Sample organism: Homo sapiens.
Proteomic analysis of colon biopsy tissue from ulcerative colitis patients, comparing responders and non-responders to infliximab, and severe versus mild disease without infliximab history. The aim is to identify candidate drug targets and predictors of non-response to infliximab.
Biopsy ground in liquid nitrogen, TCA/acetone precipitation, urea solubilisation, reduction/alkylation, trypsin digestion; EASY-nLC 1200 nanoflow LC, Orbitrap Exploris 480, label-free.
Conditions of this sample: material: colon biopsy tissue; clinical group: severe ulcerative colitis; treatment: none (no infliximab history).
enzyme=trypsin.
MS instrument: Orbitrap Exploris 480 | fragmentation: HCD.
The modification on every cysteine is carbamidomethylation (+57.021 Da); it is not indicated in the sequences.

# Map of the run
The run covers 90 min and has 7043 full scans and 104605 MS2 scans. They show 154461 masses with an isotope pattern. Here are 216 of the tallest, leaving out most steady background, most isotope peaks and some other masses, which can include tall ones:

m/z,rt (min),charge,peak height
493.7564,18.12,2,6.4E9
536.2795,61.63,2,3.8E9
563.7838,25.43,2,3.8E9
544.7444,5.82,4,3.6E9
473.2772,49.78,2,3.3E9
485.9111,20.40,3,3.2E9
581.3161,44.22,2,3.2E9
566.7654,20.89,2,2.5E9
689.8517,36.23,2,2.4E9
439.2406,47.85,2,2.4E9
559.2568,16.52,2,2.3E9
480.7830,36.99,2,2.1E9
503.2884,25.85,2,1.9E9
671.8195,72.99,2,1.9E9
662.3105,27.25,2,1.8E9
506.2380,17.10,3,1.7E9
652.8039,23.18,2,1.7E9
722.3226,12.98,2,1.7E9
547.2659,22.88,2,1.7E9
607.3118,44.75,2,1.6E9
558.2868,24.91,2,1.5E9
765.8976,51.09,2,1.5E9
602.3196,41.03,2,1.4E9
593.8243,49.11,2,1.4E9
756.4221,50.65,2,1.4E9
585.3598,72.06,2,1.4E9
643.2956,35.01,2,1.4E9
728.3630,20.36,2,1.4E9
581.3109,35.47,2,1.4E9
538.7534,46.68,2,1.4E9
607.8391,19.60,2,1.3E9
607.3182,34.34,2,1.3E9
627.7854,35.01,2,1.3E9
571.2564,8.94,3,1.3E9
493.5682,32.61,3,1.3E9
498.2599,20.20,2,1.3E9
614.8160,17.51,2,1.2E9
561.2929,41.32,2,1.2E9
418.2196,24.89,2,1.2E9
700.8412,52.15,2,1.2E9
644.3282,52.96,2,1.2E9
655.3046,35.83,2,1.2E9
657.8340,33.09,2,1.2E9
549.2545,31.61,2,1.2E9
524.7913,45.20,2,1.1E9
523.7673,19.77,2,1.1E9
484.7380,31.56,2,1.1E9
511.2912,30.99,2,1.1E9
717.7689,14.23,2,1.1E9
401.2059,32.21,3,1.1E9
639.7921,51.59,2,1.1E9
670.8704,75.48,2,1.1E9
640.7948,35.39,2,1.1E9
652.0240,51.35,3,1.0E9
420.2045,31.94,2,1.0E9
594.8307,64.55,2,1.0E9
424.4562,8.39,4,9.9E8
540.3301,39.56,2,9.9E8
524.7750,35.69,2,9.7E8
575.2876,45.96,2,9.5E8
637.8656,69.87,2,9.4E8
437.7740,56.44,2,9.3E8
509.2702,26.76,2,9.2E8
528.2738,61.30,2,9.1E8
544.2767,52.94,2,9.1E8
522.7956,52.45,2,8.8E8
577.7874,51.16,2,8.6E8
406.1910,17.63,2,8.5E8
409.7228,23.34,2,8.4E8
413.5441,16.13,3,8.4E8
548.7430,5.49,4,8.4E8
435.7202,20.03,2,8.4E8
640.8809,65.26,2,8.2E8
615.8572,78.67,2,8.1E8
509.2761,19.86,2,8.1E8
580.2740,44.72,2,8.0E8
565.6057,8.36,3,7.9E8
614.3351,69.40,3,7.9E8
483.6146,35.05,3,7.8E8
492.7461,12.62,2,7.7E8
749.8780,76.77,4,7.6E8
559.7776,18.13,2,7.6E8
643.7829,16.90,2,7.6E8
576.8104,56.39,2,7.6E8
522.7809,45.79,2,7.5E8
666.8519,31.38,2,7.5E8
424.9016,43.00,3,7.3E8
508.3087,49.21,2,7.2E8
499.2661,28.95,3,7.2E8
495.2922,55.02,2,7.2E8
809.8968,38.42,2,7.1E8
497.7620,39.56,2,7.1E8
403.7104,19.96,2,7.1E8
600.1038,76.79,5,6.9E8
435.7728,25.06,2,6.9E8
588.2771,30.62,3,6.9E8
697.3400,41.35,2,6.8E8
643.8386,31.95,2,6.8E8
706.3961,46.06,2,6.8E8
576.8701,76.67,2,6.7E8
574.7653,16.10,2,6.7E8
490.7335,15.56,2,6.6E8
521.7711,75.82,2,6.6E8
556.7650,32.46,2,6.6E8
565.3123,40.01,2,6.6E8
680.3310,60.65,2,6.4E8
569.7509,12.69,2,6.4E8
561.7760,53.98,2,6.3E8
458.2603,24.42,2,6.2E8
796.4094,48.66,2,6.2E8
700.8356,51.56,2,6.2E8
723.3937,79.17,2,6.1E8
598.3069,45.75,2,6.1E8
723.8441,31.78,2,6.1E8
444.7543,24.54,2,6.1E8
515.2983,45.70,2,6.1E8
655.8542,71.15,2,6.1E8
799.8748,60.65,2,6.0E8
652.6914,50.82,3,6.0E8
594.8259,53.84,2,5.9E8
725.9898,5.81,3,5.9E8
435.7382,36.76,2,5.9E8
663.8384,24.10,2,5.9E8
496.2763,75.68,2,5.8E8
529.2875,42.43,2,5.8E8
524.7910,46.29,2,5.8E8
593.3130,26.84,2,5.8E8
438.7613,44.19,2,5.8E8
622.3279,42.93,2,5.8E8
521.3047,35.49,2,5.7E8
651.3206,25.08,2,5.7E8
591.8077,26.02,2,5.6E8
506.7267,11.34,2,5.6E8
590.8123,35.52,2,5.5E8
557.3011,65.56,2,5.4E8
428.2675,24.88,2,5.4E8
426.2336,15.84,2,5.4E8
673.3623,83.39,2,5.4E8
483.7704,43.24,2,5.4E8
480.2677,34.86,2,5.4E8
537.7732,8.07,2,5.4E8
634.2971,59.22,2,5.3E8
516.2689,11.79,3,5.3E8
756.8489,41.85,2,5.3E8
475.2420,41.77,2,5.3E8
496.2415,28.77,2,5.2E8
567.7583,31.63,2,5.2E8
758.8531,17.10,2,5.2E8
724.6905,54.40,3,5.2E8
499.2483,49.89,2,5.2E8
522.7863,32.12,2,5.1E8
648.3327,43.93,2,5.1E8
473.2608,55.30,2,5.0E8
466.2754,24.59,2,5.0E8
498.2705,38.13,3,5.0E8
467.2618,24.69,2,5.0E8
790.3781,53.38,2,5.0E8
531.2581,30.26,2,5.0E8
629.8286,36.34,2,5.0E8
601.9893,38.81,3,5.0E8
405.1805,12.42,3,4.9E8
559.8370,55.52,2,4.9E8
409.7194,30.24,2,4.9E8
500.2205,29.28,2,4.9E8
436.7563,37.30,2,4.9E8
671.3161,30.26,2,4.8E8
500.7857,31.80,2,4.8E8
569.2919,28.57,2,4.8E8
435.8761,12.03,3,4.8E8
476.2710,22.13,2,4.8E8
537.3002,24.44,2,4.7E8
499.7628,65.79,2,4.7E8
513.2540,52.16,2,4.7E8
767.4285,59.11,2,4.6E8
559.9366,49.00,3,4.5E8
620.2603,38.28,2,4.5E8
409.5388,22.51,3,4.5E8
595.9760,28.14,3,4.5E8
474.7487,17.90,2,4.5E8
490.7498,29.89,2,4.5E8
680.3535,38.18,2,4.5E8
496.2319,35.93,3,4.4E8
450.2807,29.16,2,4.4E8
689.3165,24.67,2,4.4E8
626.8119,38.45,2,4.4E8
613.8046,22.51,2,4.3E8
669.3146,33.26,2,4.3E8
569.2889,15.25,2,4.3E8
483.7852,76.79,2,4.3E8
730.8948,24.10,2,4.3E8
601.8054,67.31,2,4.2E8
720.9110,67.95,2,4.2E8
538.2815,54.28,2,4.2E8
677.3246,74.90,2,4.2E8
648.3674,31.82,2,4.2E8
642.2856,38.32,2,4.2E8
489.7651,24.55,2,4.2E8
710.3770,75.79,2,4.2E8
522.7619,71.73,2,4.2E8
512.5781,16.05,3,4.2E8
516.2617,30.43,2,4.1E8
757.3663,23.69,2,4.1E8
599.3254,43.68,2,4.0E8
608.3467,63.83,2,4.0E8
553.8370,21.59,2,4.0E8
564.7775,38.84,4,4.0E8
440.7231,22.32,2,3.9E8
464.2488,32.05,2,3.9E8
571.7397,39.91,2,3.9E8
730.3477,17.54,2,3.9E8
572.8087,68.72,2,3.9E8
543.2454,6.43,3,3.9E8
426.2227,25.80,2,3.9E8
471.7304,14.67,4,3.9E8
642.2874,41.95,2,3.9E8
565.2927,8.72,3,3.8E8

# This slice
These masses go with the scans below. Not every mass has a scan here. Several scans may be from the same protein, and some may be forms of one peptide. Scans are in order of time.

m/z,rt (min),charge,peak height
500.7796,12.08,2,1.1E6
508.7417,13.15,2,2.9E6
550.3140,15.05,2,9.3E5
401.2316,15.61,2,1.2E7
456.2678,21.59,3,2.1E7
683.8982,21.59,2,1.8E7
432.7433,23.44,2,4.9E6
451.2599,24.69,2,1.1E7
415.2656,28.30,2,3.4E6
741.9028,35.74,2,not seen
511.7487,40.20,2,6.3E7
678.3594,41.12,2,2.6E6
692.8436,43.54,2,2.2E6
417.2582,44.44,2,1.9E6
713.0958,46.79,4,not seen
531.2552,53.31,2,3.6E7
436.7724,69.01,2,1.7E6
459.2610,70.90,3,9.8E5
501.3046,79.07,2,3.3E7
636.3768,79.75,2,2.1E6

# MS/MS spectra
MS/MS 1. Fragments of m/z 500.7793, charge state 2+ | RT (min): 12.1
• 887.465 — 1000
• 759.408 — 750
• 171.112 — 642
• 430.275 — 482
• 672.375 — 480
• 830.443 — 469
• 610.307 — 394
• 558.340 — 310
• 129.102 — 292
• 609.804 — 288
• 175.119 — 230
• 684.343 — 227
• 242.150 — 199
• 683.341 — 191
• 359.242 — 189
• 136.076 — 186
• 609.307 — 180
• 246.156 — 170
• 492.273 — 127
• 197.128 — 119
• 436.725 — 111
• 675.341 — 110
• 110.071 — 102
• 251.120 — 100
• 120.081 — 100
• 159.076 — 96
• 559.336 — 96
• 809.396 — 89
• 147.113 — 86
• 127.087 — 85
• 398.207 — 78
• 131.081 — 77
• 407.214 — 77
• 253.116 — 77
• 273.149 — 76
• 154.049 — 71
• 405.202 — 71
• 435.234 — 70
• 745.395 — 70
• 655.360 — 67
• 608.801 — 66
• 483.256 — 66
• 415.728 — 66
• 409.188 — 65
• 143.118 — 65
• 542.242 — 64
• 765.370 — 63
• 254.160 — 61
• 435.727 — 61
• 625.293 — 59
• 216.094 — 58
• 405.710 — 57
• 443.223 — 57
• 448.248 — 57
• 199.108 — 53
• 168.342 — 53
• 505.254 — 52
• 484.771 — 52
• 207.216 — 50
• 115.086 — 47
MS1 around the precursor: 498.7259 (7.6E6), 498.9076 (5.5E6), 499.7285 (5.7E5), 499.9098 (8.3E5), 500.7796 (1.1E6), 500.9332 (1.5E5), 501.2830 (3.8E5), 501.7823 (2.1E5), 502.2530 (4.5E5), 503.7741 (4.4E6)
Match: LGASNQALAR 0.99
Ions assigned:
int AS-CO	131.081
a2	143.118
int AS	159.076
b2	171.112
y1	175.119
b3	242.150
y2	246.156
y3	359.242
y8-NH3^2+	407.214
y8^2+	415.728
y4	430.275
y9-H2O^2+	435.234
y9-NH3^2+	435.727
b5	443.223
p-NH3^2+	492.273
y5	558.340
b7-NH3	625.293
y6	672.375
y7	759.408
y8	830.443
y9	887.465

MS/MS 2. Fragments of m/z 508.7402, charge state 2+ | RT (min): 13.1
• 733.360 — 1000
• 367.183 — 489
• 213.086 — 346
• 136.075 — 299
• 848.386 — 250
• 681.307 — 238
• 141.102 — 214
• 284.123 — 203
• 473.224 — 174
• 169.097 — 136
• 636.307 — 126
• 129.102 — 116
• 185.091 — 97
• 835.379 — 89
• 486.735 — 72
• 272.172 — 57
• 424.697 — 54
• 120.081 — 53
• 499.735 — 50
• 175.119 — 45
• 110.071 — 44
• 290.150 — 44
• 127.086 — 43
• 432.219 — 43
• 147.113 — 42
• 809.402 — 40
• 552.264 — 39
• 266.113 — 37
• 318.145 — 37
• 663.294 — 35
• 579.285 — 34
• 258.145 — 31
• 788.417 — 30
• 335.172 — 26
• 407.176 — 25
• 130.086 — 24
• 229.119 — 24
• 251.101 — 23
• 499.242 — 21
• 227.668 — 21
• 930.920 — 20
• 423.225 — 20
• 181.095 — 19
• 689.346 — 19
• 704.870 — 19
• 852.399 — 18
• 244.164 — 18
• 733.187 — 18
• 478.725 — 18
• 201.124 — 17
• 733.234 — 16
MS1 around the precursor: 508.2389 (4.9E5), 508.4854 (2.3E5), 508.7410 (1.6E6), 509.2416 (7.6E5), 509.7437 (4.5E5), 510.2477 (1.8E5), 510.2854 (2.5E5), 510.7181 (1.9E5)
Match: APDPGFQER 0.99
Ions assigned:
imm. F	120.081
a2	141.102
b2	169.097
y1	175.119
int PD-CO	185.091
int PD	213.086
b3-H2O	266.113
b3	284.123
y4^2+	290.150
y6^2+	367.183
y7^2+	424.697
y3	432.219
y8^2+	473.224
p-H2O^2+	499.735
y4	579.285
y5	636.307
y6	733.360
y7	848.386

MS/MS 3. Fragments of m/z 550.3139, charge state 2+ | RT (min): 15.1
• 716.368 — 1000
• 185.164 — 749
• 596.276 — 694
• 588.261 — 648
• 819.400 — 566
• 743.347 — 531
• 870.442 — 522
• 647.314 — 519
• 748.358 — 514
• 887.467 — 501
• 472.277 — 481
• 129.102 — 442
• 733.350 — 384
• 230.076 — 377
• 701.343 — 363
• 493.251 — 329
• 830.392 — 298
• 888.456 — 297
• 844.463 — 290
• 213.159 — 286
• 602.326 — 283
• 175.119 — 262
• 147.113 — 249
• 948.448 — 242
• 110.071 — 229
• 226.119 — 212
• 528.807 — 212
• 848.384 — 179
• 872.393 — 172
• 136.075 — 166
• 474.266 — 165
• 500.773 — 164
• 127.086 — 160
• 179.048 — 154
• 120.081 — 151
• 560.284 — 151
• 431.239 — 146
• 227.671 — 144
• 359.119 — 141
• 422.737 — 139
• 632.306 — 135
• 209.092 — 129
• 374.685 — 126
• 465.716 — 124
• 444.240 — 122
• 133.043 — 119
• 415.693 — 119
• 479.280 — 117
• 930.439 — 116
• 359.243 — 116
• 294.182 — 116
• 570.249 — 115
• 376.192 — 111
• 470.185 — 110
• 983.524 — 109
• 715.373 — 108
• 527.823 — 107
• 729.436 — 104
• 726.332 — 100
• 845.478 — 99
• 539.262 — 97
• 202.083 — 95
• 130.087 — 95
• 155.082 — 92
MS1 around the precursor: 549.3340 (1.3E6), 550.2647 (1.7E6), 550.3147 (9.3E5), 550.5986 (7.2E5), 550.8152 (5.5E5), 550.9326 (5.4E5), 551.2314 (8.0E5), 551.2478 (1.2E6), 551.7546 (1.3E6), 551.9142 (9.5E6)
Match: VLK[+43.0058]NQDLAR 0.90
Ions assigned:
y1	175.119
a2	185.164
b2	213.159
y3	359.243
y7^2+	444.240
y4	474.266
y8^2+	500.773
y5	602.326
y6	716.368
y7-NH3	870.442
y7	887.467
y8-NH3	983.524

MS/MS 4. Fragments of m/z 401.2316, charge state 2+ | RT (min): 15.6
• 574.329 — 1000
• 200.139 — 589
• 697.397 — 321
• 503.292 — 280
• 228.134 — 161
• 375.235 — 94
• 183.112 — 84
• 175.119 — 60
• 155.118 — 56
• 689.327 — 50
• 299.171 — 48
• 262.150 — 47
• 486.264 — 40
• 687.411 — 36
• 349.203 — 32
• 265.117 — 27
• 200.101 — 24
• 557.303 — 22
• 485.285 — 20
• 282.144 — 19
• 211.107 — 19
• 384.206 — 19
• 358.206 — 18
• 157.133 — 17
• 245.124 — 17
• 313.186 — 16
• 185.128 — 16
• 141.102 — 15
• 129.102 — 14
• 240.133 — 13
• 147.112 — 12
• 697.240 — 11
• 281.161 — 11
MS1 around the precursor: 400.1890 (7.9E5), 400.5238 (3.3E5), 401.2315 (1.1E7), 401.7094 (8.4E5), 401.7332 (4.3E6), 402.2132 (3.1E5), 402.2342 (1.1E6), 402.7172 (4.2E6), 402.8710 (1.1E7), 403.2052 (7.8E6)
Match: NLAQLSR 0.99
Ions assigned:
int LA-CO	157.133
y1	175.119
int LA	185.128
int AQ	200.101
a2	200.139
b2-NH3	211.107
b2	228.134
y2-NH3	245.124
y2	262.150
b3-H2O	281.161
b3-NH3	282.144
b3	299.171
int LAQ	313.186
y3-NH3	358.206
y3	375.235
y4-H2O	485.285
y4-NH3	486.264
y4	503.292
y5-NH3	557.303
y5	574.329
y6	687.411

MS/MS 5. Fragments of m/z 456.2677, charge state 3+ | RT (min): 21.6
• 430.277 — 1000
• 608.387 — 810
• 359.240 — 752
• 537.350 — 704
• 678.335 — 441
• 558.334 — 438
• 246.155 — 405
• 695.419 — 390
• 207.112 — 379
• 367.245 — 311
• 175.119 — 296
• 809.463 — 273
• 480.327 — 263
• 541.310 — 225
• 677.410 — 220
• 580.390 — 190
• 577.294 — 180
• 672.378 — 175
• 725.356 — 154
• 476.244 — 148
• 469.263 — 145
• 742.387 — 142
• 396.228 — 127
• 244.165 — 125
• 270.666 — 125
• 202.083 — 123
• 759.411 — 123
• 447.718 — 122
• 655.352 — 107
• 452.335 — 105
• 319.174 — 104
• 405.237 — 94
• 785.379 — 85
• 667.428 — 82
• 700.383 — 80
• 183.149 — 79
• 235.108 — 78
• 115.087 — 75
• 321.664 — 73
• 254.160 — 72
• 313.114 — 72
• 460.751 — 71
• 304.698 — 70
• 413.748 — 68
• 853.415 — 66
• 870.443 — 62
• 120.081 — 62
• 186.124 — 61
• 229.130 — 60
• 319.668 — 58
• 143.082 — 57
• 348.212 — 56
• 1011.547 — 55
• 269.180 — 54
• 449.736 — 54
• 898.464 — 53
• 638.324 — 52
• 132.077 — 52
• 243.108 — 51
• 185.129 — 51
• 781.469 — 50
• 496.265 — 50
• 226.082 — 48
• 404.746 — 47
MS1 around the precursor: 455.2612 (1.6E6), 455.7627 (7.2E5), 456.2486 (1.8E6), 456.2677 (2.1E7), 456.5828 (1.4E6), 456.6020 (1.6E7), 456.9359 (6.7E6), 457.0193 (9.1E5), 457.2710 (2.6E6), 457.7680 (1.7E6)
Compared with scan 1, this peptide measures about 366.24 Da heavier. The peaks in common include that scan's y1, y2, y3, y4, y5, y6 and y7. Moved by the same mass: scan 1's b2 to 537.350 (b5 here), b3 to 608.387 (b6 here), b5 to 809.463 (b8 here).
Match: RPLLGASNQALAR 0.99
Ions assigned:
y1	175.119
int AL	185.129
int SN	202.083
y2-NH3	229.130
int NQ	243.108
y2	246.155
b2	254.160
b5^2+	269.180
b6^2+	304.698
b7^2+	348.212
y3	359.240
b3	367.245
b8-H2O^2+	396.228
b8^2+	405.237
y4	430.277
a4	452.335
b9-NH3^2+	460.751
b9^2+	469.263
b4	480.327
b10-NH3^2+	496.265
b5	537.350
y5-NH3	541.310
y5	558.334
a6	580.390
b6	608.387
y6-NH3	655.352
a7	667.428
y6	672.378
b7-H2O	677.410
b7	695.419
y7-NH3	742.387
y7	759.411
a8	781.469
b8	809.463
y9-NH3	870.443

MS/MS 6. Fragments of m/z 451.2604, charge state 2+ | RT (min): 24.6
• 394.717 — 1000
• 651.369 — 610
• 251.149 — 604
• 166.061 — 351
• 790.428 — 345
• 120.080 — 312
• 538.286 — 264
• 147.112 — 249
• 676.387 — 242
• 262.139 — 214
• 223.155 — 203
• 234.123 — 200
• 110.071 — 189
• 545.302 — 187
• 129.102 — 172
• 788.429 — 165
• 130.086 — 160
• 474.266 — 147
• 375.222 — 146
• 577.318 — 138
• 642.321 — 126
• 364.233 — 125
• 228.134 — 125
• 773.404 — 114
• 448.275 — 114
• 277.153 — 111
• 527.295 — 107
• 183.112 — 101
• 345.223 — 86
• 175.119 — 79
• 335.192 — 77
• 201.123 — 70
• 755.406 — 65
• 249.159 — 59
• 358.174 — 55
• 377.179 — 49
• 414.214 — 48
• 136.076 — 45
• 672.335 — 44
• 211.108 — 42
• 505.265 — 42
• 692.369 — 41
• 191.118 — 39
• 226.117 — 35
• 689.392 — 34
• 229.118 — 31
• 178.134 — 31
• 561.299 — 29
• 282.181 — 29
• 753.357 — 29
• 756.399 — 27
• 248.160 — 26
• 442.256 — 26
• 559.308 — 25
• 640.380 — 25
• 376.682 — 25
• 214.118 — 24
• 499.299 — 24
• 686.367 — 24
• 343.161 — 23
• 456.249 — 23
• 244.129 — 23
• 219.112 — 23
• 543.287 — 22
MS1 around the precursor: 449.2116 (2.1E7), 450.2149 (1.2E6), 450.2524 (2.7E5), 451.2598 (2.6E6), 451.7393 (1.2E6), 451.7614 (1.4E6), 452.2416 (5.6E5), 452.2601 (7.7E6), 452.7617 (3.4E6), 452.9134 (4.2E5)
Match: IHIYLDK 0.99
Ions assigned:
imm. H	110.071
y1-H2O	129.102
y1-NH3	130.086
imm. Y	136.076
y1	147.112
int LD-CO	201.123
a2	223.155
int LD	229.118
y2-H2O	244.129
int IY-CO	249.159
b2	251.149
y2	262.139
int IY	277.153
b3	364.233
y3	375.222
y6^2+	394.717
int HIY	414.214
p-H2O^2+	442.256
a4	499.299
int IYLD	505.265
b4	527.295
y4	538.286
b5	640.380
y5	651.369
b6	755.406
y6	788.429

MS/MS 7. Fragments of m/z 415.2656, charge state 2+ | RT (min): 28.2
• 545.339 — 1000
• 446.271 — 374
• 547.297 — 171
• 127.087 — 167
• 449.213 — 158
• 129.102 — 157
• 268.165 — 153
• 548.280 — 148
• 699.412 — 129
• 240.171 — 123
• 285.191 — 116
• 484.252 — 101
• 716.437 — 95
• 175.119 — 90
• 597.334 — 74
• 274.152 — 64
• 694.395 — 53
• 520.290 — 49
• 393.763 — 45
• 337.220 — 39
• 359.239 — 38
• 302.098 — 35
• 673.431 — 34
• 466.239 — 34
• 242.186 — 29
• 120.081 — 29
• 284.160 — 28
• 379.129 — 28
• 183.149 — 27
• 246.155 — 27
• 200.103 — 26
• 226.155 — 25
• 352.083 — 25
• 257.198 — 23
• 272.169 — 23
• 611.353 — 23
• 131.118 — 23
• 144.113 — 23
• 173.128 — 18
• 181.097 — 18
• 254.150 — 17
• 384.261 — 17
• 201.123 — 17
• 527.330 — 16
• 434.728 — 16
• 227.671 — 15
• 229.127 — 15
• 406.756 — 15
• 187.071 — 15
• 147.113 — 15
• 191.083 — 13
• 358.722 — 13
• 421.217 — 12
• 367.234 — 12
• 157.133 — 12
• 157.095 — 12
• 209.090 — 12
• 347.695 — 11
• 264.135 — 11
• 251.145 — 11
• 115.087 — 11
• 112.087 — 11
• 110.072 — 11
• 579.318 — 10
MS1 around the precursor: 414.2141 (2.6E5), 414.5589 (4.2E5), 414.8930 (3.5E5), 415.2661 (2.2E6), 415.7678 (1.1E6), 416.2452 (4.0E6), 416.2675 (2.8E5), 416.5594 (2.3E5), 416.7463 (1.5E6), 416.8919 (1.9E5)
Match: LK[+43.0058]VSLAR 0.90
Ions assigned:
imm. R-NH3	112.087
int SL-CO	173.128
y1	175.119
int SL	201.123
y2-NH3	229.127
y2	246.155
a2	257.198
b2-NH3	268.165
b2	285.191
y6^2+	358.722
y3	359.239
b3-NH3	367.234
b3	384.261
p-NH3^2+	406.756
y4	446.271
y5-H2O	527.330
y5	545.339
y6-NH3	699.412
y6	716.437

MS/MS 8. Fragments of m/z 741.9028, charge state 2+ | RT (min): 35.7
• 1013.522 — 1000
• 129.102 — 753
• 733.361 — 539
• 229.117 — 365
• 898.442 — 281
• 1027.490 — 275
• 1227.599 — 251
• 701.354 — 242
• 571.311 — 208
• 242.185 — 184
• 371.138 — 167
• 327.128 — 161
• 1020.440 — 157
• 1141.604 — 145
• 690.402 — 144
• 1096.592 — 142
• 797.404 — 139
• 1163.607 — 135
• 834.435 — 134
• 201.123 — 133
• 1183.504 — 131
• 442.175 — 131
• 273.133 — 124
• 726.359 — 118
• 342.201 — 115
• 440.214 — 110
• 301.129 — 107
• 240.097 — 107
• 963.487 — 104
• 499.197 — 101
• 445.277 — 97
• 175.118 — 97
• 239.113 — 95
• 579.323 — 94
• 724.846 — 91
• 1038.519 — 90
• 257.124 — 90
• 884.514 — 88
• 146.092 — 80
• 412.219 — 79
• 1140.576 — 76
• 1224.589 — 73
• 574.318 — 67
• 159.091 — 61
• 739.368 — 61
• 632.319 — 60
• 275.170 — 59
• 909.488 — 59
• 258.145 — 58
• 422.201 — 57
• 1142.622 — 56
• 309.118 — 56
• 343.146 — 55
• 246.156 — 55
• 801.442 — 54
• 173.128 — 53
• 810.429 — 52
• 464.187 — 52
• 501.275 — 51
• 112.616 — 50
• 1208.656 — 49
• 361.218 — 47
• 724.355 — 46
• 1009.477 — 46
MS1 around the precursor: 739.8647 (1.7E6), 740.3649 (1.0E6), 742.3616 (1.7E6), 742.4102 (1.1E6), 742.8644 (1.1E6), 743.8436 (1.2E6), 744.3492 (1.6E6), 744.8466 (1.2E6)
Match: DLLKPDQVEGIQK 0.90
Ions assigned:
y1-H2O	129.102
a2	201.123
b2	229.117
y2-NH3	258.145
y2	275.170
b3	342.201
int PDQV	440.214
y4	445.277
y10^2+	571.311
y5	574.318
y7	801.442
b7	810.429
b8	909.488
y9	1013.522
y10	1141.604
b11	1208.656

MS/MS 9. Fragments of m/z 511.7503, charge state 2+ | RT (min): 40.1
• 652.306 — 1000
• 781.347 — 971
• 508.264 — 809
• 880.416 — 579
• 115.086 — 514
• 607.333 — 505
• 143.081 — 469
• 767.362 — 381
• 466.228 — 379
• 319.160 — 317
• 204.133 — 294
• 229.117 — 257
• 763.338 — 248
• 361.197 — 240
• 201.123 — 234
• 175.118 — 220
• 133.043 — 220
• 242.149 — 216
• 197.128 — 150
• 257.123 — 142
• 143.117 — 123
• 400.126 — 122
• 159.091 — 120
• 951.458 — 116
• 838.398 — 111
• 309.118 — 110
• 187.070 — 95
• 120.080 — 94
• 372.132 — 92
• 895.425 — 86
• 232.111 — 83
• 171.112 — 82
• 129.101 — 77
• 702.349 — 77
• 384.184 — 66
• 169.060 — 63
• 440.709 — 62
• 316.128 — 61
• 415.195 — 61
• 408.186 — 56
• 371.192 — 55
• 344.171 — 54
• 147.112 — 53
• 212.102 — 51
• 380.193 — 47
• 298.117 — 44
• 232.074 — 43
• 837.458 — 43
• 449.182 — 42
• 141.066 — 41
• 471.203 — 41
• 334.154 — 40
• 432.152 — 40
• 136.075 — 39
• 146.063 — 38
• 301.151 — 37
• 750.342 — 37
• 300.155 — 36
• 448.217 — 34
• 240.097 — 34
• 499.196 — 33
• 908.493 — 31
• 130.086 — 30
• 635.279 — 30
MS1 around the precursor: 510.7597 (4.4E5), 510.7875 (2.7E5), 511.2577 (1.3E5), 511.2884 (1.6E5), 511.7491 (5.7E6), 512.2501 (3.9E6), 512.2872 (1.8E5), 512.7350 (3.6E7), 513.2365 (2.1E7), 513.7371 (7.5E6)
Match: AAVEWFDGK 0.99
Ions assigned:
a2	115.086
imm. F	120.080
y1-H2O	129.101
y1-NH3	130.086
b2	143.081
int AV-CO	143.117
y1	147.112
imm. W	159.091
int AV	171.112
int VE-CO	201.123
y2	204.133
int VE	229.117
b3	242.149
int EW-H2O	298.117
int AVE	300.155
y3-H2O	301.151
int EW	316.128
y3	319.160
int WF	334.154
b4	371.192
int VEW	415.195
y7^2+	440.709
y4-H2O	448.217
int WFD	449.182
y4	466.228
y5-NH3	635.279
y5	652.306
y6-H2O	763.338
y6	781.347
y7	880.416
y8	951.458
Looks chimeric with: EGACVFWR (2+), giving y1 175.118, b2 187.070, y2 361.197, y3 508.264, y4 607.333, y5 767.362, y6 838.398, y7 895.425

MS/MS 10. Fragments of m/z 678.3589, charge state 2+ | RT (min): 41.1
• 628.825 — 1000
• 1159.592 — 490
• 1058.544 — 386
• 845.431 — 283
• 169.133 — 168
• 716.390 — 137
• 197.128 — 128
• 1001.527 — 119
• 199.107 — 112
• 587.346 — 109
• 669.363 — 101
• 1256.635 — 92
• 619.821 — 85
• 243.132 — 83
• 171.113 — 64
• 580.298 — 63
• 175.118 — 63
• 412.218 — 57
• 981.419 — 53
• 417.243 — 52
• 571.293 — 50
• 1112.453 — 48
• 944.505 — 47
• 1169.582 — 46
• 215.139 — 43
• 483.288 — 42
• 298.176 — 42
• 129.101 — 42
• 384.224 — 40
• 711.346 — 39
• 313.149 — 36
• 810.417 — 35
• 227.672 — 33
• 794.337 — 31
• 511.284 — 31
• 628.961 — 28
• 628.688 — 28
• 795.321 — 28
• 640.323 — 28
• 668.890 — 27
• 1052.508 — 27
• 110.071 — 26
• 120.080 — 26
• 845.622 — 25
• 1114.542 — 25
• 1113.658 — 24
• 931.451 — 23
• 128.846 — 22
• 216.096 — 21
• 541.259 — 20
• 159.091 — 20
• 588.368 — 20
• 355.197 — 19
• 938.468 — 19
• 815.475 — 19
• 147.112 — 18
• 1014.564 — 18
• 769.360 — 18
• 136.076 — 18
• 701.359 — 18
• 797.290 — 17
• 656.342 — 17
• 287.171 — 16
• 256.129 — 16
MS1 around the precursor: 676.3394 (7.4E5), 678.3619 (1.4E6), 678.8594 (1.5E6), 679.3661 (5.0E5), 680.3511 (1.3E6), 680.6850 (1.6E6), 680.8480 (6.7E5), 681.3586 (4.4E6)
Match: VPTGGVEEGLLER 0.99
Ions assigned:
a2	169.133
int GL	171.113
y1	175.118
b2	197.128
int PT	199.107
int LE-CO	215.139
int TGG	216.096
int LE	243.132
int PTG	256.129
b3	298.176
int PTGG	313.149
b4	355.197
a5	384.224
b5	412.218
y3	417.243
a6	483.288
b6	511.284
int PTGGVE	541.259
y11-H2O^2+	571.293
y11^2+	580.298
y5	587.346
y12-H2O^2+	619.821
y12^2+	628.825
b7	640.323
y6	716.390
b8	769.360
y7	845.431
y8	944.505
y9	1001.527
y10	1058.544
y11	1159.592
y12	1256.635

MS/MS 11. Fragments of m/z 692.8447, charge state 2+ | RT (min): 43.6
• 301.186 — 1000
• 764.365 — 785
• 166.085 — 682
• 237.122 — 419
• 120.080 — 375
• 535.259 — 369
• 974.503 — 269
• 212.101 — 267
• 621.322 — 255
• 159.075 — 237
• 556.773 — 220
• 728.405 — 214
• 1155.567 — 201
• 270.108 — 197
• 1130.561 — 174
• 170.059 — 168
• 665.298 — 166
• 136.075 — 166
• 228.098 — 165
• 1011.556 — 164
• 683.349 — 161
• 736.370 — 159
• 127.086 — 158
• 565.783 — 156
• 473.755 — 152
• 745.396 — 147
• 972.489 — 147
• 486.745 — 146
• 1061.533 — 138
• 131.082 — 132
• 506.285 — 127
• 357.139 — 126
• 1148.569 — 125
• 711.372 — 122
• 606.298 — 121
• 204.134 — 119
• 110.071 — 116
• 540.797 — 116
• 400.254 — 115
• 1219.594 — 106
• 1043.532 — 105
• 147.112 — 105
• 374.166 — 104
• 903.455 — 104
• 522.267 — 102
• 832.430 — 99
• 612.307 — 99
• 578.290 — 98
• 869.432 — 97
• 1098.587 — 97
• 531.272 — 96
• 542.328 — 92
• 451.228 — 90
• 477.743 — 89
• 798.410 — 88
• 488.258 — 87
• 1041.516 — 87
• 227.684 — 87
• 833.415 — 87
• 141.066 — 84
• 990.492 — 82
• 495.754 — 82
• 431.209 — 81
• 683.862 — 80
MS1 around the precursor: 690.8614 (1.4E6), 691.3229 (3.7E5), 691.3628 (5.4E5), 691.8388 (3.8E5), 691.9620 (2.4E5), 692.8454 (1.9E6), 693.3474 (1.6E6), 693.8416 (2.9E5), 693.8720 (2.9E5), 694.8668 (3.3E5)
Match: ASAPNSHVPLSSAF 0.99
Ions assigned:
imm. H	110.071
imm. F	120.080
a2	131.082
b2-H2O	141.066
b2	159.075
y1	166.085
b3-H2O	212.101
y2	237.122
b9^2+	431.209
b11-H2O^2+	522.267
b11^2+	531.272
int PNSHV	535.259
b12-H2O^2+	565.783
y11^2+	578.290
y6	621.322
b7	665.298
a8	736.370
b8	764.365
b10	974.503
b11	1061.533
b12-H2O	1130.561
b12	1148.569
y11	1155.567
b13	1219.594

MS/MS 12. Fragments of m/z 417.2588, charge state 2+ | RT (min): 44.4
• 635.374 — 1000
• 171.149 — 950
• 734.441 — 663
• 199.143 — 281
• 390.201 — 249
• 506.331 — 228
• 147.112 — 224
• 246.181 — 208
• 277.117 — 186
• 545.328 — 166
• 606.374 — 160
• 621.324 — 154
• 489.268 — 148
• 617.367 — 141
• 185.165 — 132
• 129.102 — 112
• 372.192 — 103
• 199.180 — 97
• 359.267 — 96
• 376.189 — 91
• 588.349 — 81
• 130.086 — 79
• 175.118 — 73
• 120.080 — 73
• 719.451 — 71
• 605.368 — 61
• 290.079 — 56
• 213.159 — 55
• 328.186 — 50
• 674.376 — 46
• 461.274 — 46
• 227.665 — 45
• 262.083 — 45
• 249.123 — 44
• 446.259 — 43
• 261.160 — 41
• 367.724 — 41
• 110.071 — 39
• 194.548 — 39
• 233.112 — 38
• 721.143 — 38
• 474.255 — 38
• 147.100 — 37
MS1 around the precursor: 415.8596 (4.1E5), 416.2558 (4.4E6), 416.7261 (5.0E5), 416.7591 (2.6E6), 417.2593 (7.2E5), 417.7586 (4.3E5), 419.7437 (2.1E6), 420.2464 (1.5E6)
Match: VVEFLVK 0.99
Ions assigned:
imm. F	120.080
y1-H2O	129.102
y1-NH3	130.086
y1	147.112
a2	171.149
int LV-CO	185.165
b2	199.143
int LV	213.159
y2	246.181
int EF-CO	249.123
int FL	261.160
int EF	277.117
b3	328.186
y3	359.267
y6^2+	367.724
int EFL-H2O	372.192
int EFL	390.201
int VEFL	489.268
y4	506.331
y5-H2O	617.367
y5	635.374
y6	734.441

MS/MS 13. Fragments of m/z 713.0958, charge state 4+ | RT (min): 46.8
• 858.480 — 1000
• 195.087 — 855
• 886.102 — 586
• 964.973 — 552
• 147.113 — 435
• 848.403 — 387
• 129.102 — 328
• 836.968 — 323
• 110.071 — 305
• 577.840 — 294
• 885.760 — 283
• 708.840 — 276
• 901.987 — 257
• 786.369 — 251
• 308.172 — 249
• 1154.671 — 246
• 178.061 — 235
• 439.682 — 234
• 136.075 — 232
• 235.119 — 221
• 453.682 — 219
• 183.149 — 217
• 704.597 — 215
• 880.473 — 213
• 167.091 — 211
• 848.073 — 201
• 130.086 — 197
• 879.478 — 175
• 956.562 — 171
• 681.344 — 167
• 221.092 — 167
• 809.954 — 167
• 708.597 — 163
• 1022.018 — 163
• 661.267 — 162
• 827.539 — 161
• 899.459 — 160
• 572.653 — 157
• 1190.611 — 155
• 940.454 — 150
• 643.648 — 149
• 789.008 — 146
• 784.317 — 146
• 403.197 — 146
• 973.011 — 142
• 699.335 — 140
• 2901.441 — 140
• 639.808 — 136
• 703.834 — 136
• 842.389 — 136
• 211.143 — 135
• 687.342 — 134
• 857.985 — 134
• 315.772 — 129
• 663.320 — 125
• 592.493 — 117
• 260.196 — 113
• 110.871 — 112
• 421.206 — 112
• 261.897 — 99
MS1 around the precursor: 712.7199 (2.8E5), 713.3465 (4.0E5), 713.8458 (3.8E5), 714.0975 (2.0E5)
Match: GHIEDCGHWTQMDKPTEVNQILIK 0.90
Ions assigned:
imm. H	110.071
y1-H2O	129.102
y1-NH3	130.086
y1	147.113
a2	167.091
b2	195.087
y2	260.196
b3	308.172
b8^2+	453.682
y10^2+	577.840
b11^2+	661.267
p-H2O^4+	708.597
p-NH3^4+	708.840
b13^2+	784.317
y7	827.539
y21^3+	848.073
y21^3+ 13C	848.403
y15^2+	879.478
y22^3+	885.760
y22^3+ 13C	886.102
y8	956.562
y10	1154.671

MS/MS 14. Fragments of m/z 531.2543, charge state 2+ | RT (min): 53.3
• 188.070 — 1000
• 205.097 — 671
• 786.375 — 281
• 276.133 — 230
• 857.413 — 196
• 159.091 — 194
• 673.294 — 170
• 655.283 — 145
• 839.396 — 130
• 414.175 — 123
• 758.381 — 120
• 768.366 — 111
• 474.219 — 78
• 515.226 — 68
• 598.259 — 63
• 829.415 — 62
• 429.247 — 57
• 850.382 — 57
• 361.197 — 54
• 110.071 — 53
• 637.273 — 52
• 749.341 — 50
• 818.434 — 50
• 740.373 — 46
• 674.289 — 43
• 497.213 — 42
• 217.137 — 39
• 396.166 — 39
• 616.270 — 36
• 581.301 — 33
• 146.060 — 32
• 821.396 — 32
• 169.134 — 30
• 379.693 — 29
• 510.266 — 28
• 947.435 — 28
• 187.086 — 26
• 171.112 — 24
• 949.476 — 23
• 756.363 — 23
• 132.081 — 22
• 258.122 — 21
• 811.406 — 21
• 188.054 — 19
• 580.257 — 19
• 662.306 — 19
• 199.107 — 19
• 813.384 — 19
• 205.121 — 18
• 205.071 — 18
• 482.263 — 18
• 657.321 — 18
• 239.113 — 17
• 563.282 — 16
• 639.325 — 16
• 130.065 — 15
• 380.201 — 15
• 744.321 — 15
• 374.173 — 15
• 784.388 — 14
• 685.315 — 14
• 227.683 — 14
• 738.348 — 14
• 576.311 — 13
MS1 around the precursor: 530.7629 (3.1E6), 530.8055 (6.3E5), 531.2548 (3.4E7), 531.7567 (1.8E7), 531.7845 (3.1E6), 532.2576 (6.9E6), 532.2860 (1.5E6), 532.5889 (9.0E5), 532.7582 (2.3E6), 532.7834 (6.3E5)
Match: not identified

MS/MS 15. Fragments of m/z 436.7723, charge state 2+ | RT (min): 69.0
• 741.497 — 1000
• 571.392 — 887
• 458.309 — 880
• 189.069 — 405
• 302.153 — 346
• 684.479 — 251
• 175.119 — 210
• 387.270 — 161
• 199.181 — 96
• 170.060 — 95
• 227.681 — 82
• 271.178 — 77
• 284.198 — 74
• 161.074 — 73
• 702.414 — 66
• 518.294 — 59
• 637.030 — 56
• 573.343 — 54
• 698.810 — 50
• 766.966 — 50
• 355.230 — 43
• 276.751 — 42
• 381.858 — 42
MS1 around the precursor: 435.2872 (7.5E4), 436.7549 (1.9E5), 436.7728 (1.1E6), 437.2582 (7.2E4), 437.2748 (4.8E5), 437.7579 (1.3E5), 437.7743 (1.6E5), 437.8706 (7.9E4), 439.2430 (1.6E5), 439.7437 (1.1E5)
Match: MGLLAVLR 0.99
Ions assigned:
a2	161.074
y1	175.119
b2	189.069
y2-NH3	271.178
int GLL	284.198
b3	302.153
y3	387.270
y4	458.309
y5	571.392
y6	684.479
y7	741.497

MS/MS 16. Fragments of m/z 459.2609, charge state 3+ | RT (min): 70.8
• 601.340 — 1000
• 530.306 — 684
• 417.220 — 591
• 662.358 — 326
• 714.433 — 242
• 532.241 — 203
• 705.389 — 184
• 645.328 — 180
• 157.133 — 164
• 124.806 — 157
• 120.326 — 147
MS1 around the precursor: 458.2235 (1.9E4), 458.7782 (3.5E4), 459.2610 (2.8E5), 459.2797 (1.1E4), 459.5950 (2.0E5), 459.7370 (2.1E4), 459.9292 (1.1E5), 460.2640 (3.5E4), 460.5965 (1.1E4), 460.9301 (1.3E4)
Match: TNYLGLLAINQR 0.90
Ions assigned:
y3	417.220
y4	530.306
b5-NH3	532.241
y5	601.340
b6-NH3	645.328
b6	662.358
y6	714.433

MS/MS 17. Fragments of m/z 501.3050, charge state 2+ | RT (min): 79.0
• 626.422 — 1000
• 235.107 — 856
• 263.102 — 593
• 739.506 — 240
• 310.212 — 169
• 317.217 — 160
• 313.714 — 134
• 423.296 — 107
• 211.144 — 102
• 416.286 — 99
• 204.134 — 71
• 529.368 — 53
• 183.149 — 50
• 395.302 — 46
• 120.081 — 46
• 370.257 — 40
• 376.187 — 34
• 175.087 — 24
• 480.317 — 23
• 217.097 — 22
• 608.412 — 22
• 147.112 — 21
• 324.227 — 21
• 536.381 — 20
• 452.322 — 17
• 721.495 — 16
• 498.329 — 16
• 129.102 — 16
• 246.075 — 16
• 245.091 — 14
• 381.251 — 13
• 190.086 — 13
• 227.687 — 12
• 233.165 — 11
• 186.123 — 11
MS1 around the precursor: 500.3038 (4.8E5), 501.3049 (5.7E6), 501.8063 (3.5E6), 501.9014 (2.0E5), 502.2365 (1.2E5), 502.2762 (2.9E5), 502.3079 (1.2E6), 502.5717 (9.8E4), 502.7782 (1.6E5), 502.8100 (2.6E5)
Match: DFLPLVLGK 0.99
Ions assigned:
imm. F	120.081
y1-H2O	129.102
y1	147.112
int LP-CO	183.149
y2-H2O	186.123
y2	204.134
int LP	211.144
a2	235.107
b2-H2O	245.091
b2	263.102
int PLV	310.212
y6^2+	313.714
y3	317.217
int LPL	324.227
y7^2+	370.257
b3	376.187
y4	416.286
int LPLV	423.296
int PLVLG	480.317
y5	529.368
y6	626.422
y7	739.506

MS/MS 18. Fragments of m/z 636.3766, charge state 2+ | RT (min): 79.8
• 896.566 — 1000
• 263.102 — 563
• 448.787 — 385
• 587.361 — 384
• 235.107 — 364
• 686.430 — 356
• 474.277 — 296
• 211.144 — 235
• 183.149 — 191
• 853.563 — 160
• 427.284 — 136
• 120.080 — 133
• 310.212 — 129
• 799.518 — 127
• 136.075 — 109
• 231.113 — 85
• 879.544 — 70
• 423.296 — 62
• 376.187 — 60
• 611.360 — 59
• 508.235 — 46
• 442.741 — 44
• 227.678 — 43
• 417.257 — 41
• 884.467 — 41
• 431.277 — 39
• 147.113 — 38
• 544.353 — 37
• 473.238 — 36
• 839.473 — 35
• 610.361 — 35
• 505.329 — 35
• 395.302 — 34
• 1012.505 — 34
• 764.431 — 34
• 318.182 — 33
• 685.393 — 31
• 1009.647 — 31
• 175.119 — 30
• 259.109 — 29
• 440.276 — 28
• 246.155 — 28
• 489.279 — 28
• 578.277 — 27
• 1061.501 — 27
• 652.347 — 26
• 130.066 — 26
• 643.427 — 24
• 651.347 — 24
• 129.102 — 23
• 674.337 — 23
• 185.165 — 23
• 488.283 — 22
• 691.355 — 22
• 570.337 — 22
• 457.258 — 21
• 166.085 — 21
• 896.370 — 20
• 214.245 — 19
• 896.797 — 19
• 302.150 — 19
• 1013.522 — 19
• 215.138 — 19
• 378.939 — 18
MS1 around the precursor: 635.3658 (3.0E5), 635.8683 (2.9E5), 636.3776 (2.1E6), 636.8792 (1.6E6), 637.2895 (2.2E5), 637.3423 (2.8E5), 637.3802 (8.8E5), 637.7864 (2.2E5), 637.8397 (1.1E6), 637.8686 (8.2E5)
Relative to scan 17, this peptide measures about 270.14 Da heavier. The peaks in common include scan 17's b2 and b3. Moved by the same mass: that scan's y1 to 417.257 (y3 here), y2 to 474.277 (y4 here), y3 to 587.361 (y5 here), y4 to 686.430 (y6 here), y5 to 799.518 (y7 here).
Match: DFLPLVLGK[+43.0058]AR 0.90
Ions assigned:
imm. F	120.080
y1	175.119
int LP-CO	183.149
int LP	211.144
a2	235.107
y2	246.155
b2	263.102
int PLV	310.212
b3	376.187
y3	417.257
int LPLV	423.296
y8-NH3^2+	440.276
y8^2+	448.787
b4	473.238
y4	474.277
y9^2+	505.329
y5-NH3	570.337
y5	587.361
b6	685.393
y6	686.430
y7	799.518
y8-NH3	879.544
y8	896.566
y9	1009.647

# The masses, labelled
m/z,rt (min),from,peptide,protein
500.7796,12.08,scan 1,LGASNQALAR,EPX
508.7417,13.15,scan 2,APDPGFQER,DPP7
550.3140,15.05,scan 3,VLK[+43.0058]NQDLAR,EPX
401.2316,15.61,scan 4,NLAQLSR,EPX
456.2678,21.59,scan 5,RPLLGASNQALAR,EPX
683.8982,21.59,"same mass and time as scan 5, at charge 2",RPLLGASNQALAR,EPX
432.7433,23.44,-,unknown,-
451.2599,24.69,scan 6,IHIYLDK,EWSR1
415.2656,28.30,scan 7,LK[+43.0058]VSLAR,EWSR1
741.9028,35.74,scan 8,DLLKPDQVEGIQK,KTN1
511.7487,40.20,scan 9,AAVEWFDGK,EWSR1
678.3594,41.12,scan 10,VPTGGVEEGLLER,Immunoglobulin delta heavy chain (P0DOX3) (or a close relative)
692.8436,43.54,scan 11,ASAPNSHVPLSSAF,EPX
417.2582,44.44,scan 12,VVEFLVK,CDKN2C
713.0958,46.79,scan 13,GHIEDCGHWTQMDKPTEVNQILIK,EPHX2
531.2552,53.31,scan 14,unknown,-
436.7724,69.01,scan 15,MGLLAVLR,PGM3
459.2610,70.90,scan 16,TNYLGLLAINQR,EPX
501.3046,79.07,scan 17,DFLPLVLGK,EPX
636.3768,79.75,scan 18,DFLPLVLGK[+43.0058]AR,EPX

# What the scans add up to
- Scans 1, 3, 4, 5, 11, 16, 17 and 18: 8 peptides of Eosinophil peroxidase (EPX, P11678). These scans cover residues 157-169, 329-340, 433-443, 490-503 and 585-600 of its 715 residues.
- Scans 6, 7 and 9: 3 peptides of RNA-binding protein EWS (EWSR1, Q01844). These scans cover residues 398-404, 425-433 and 440-446 of its 656 residues.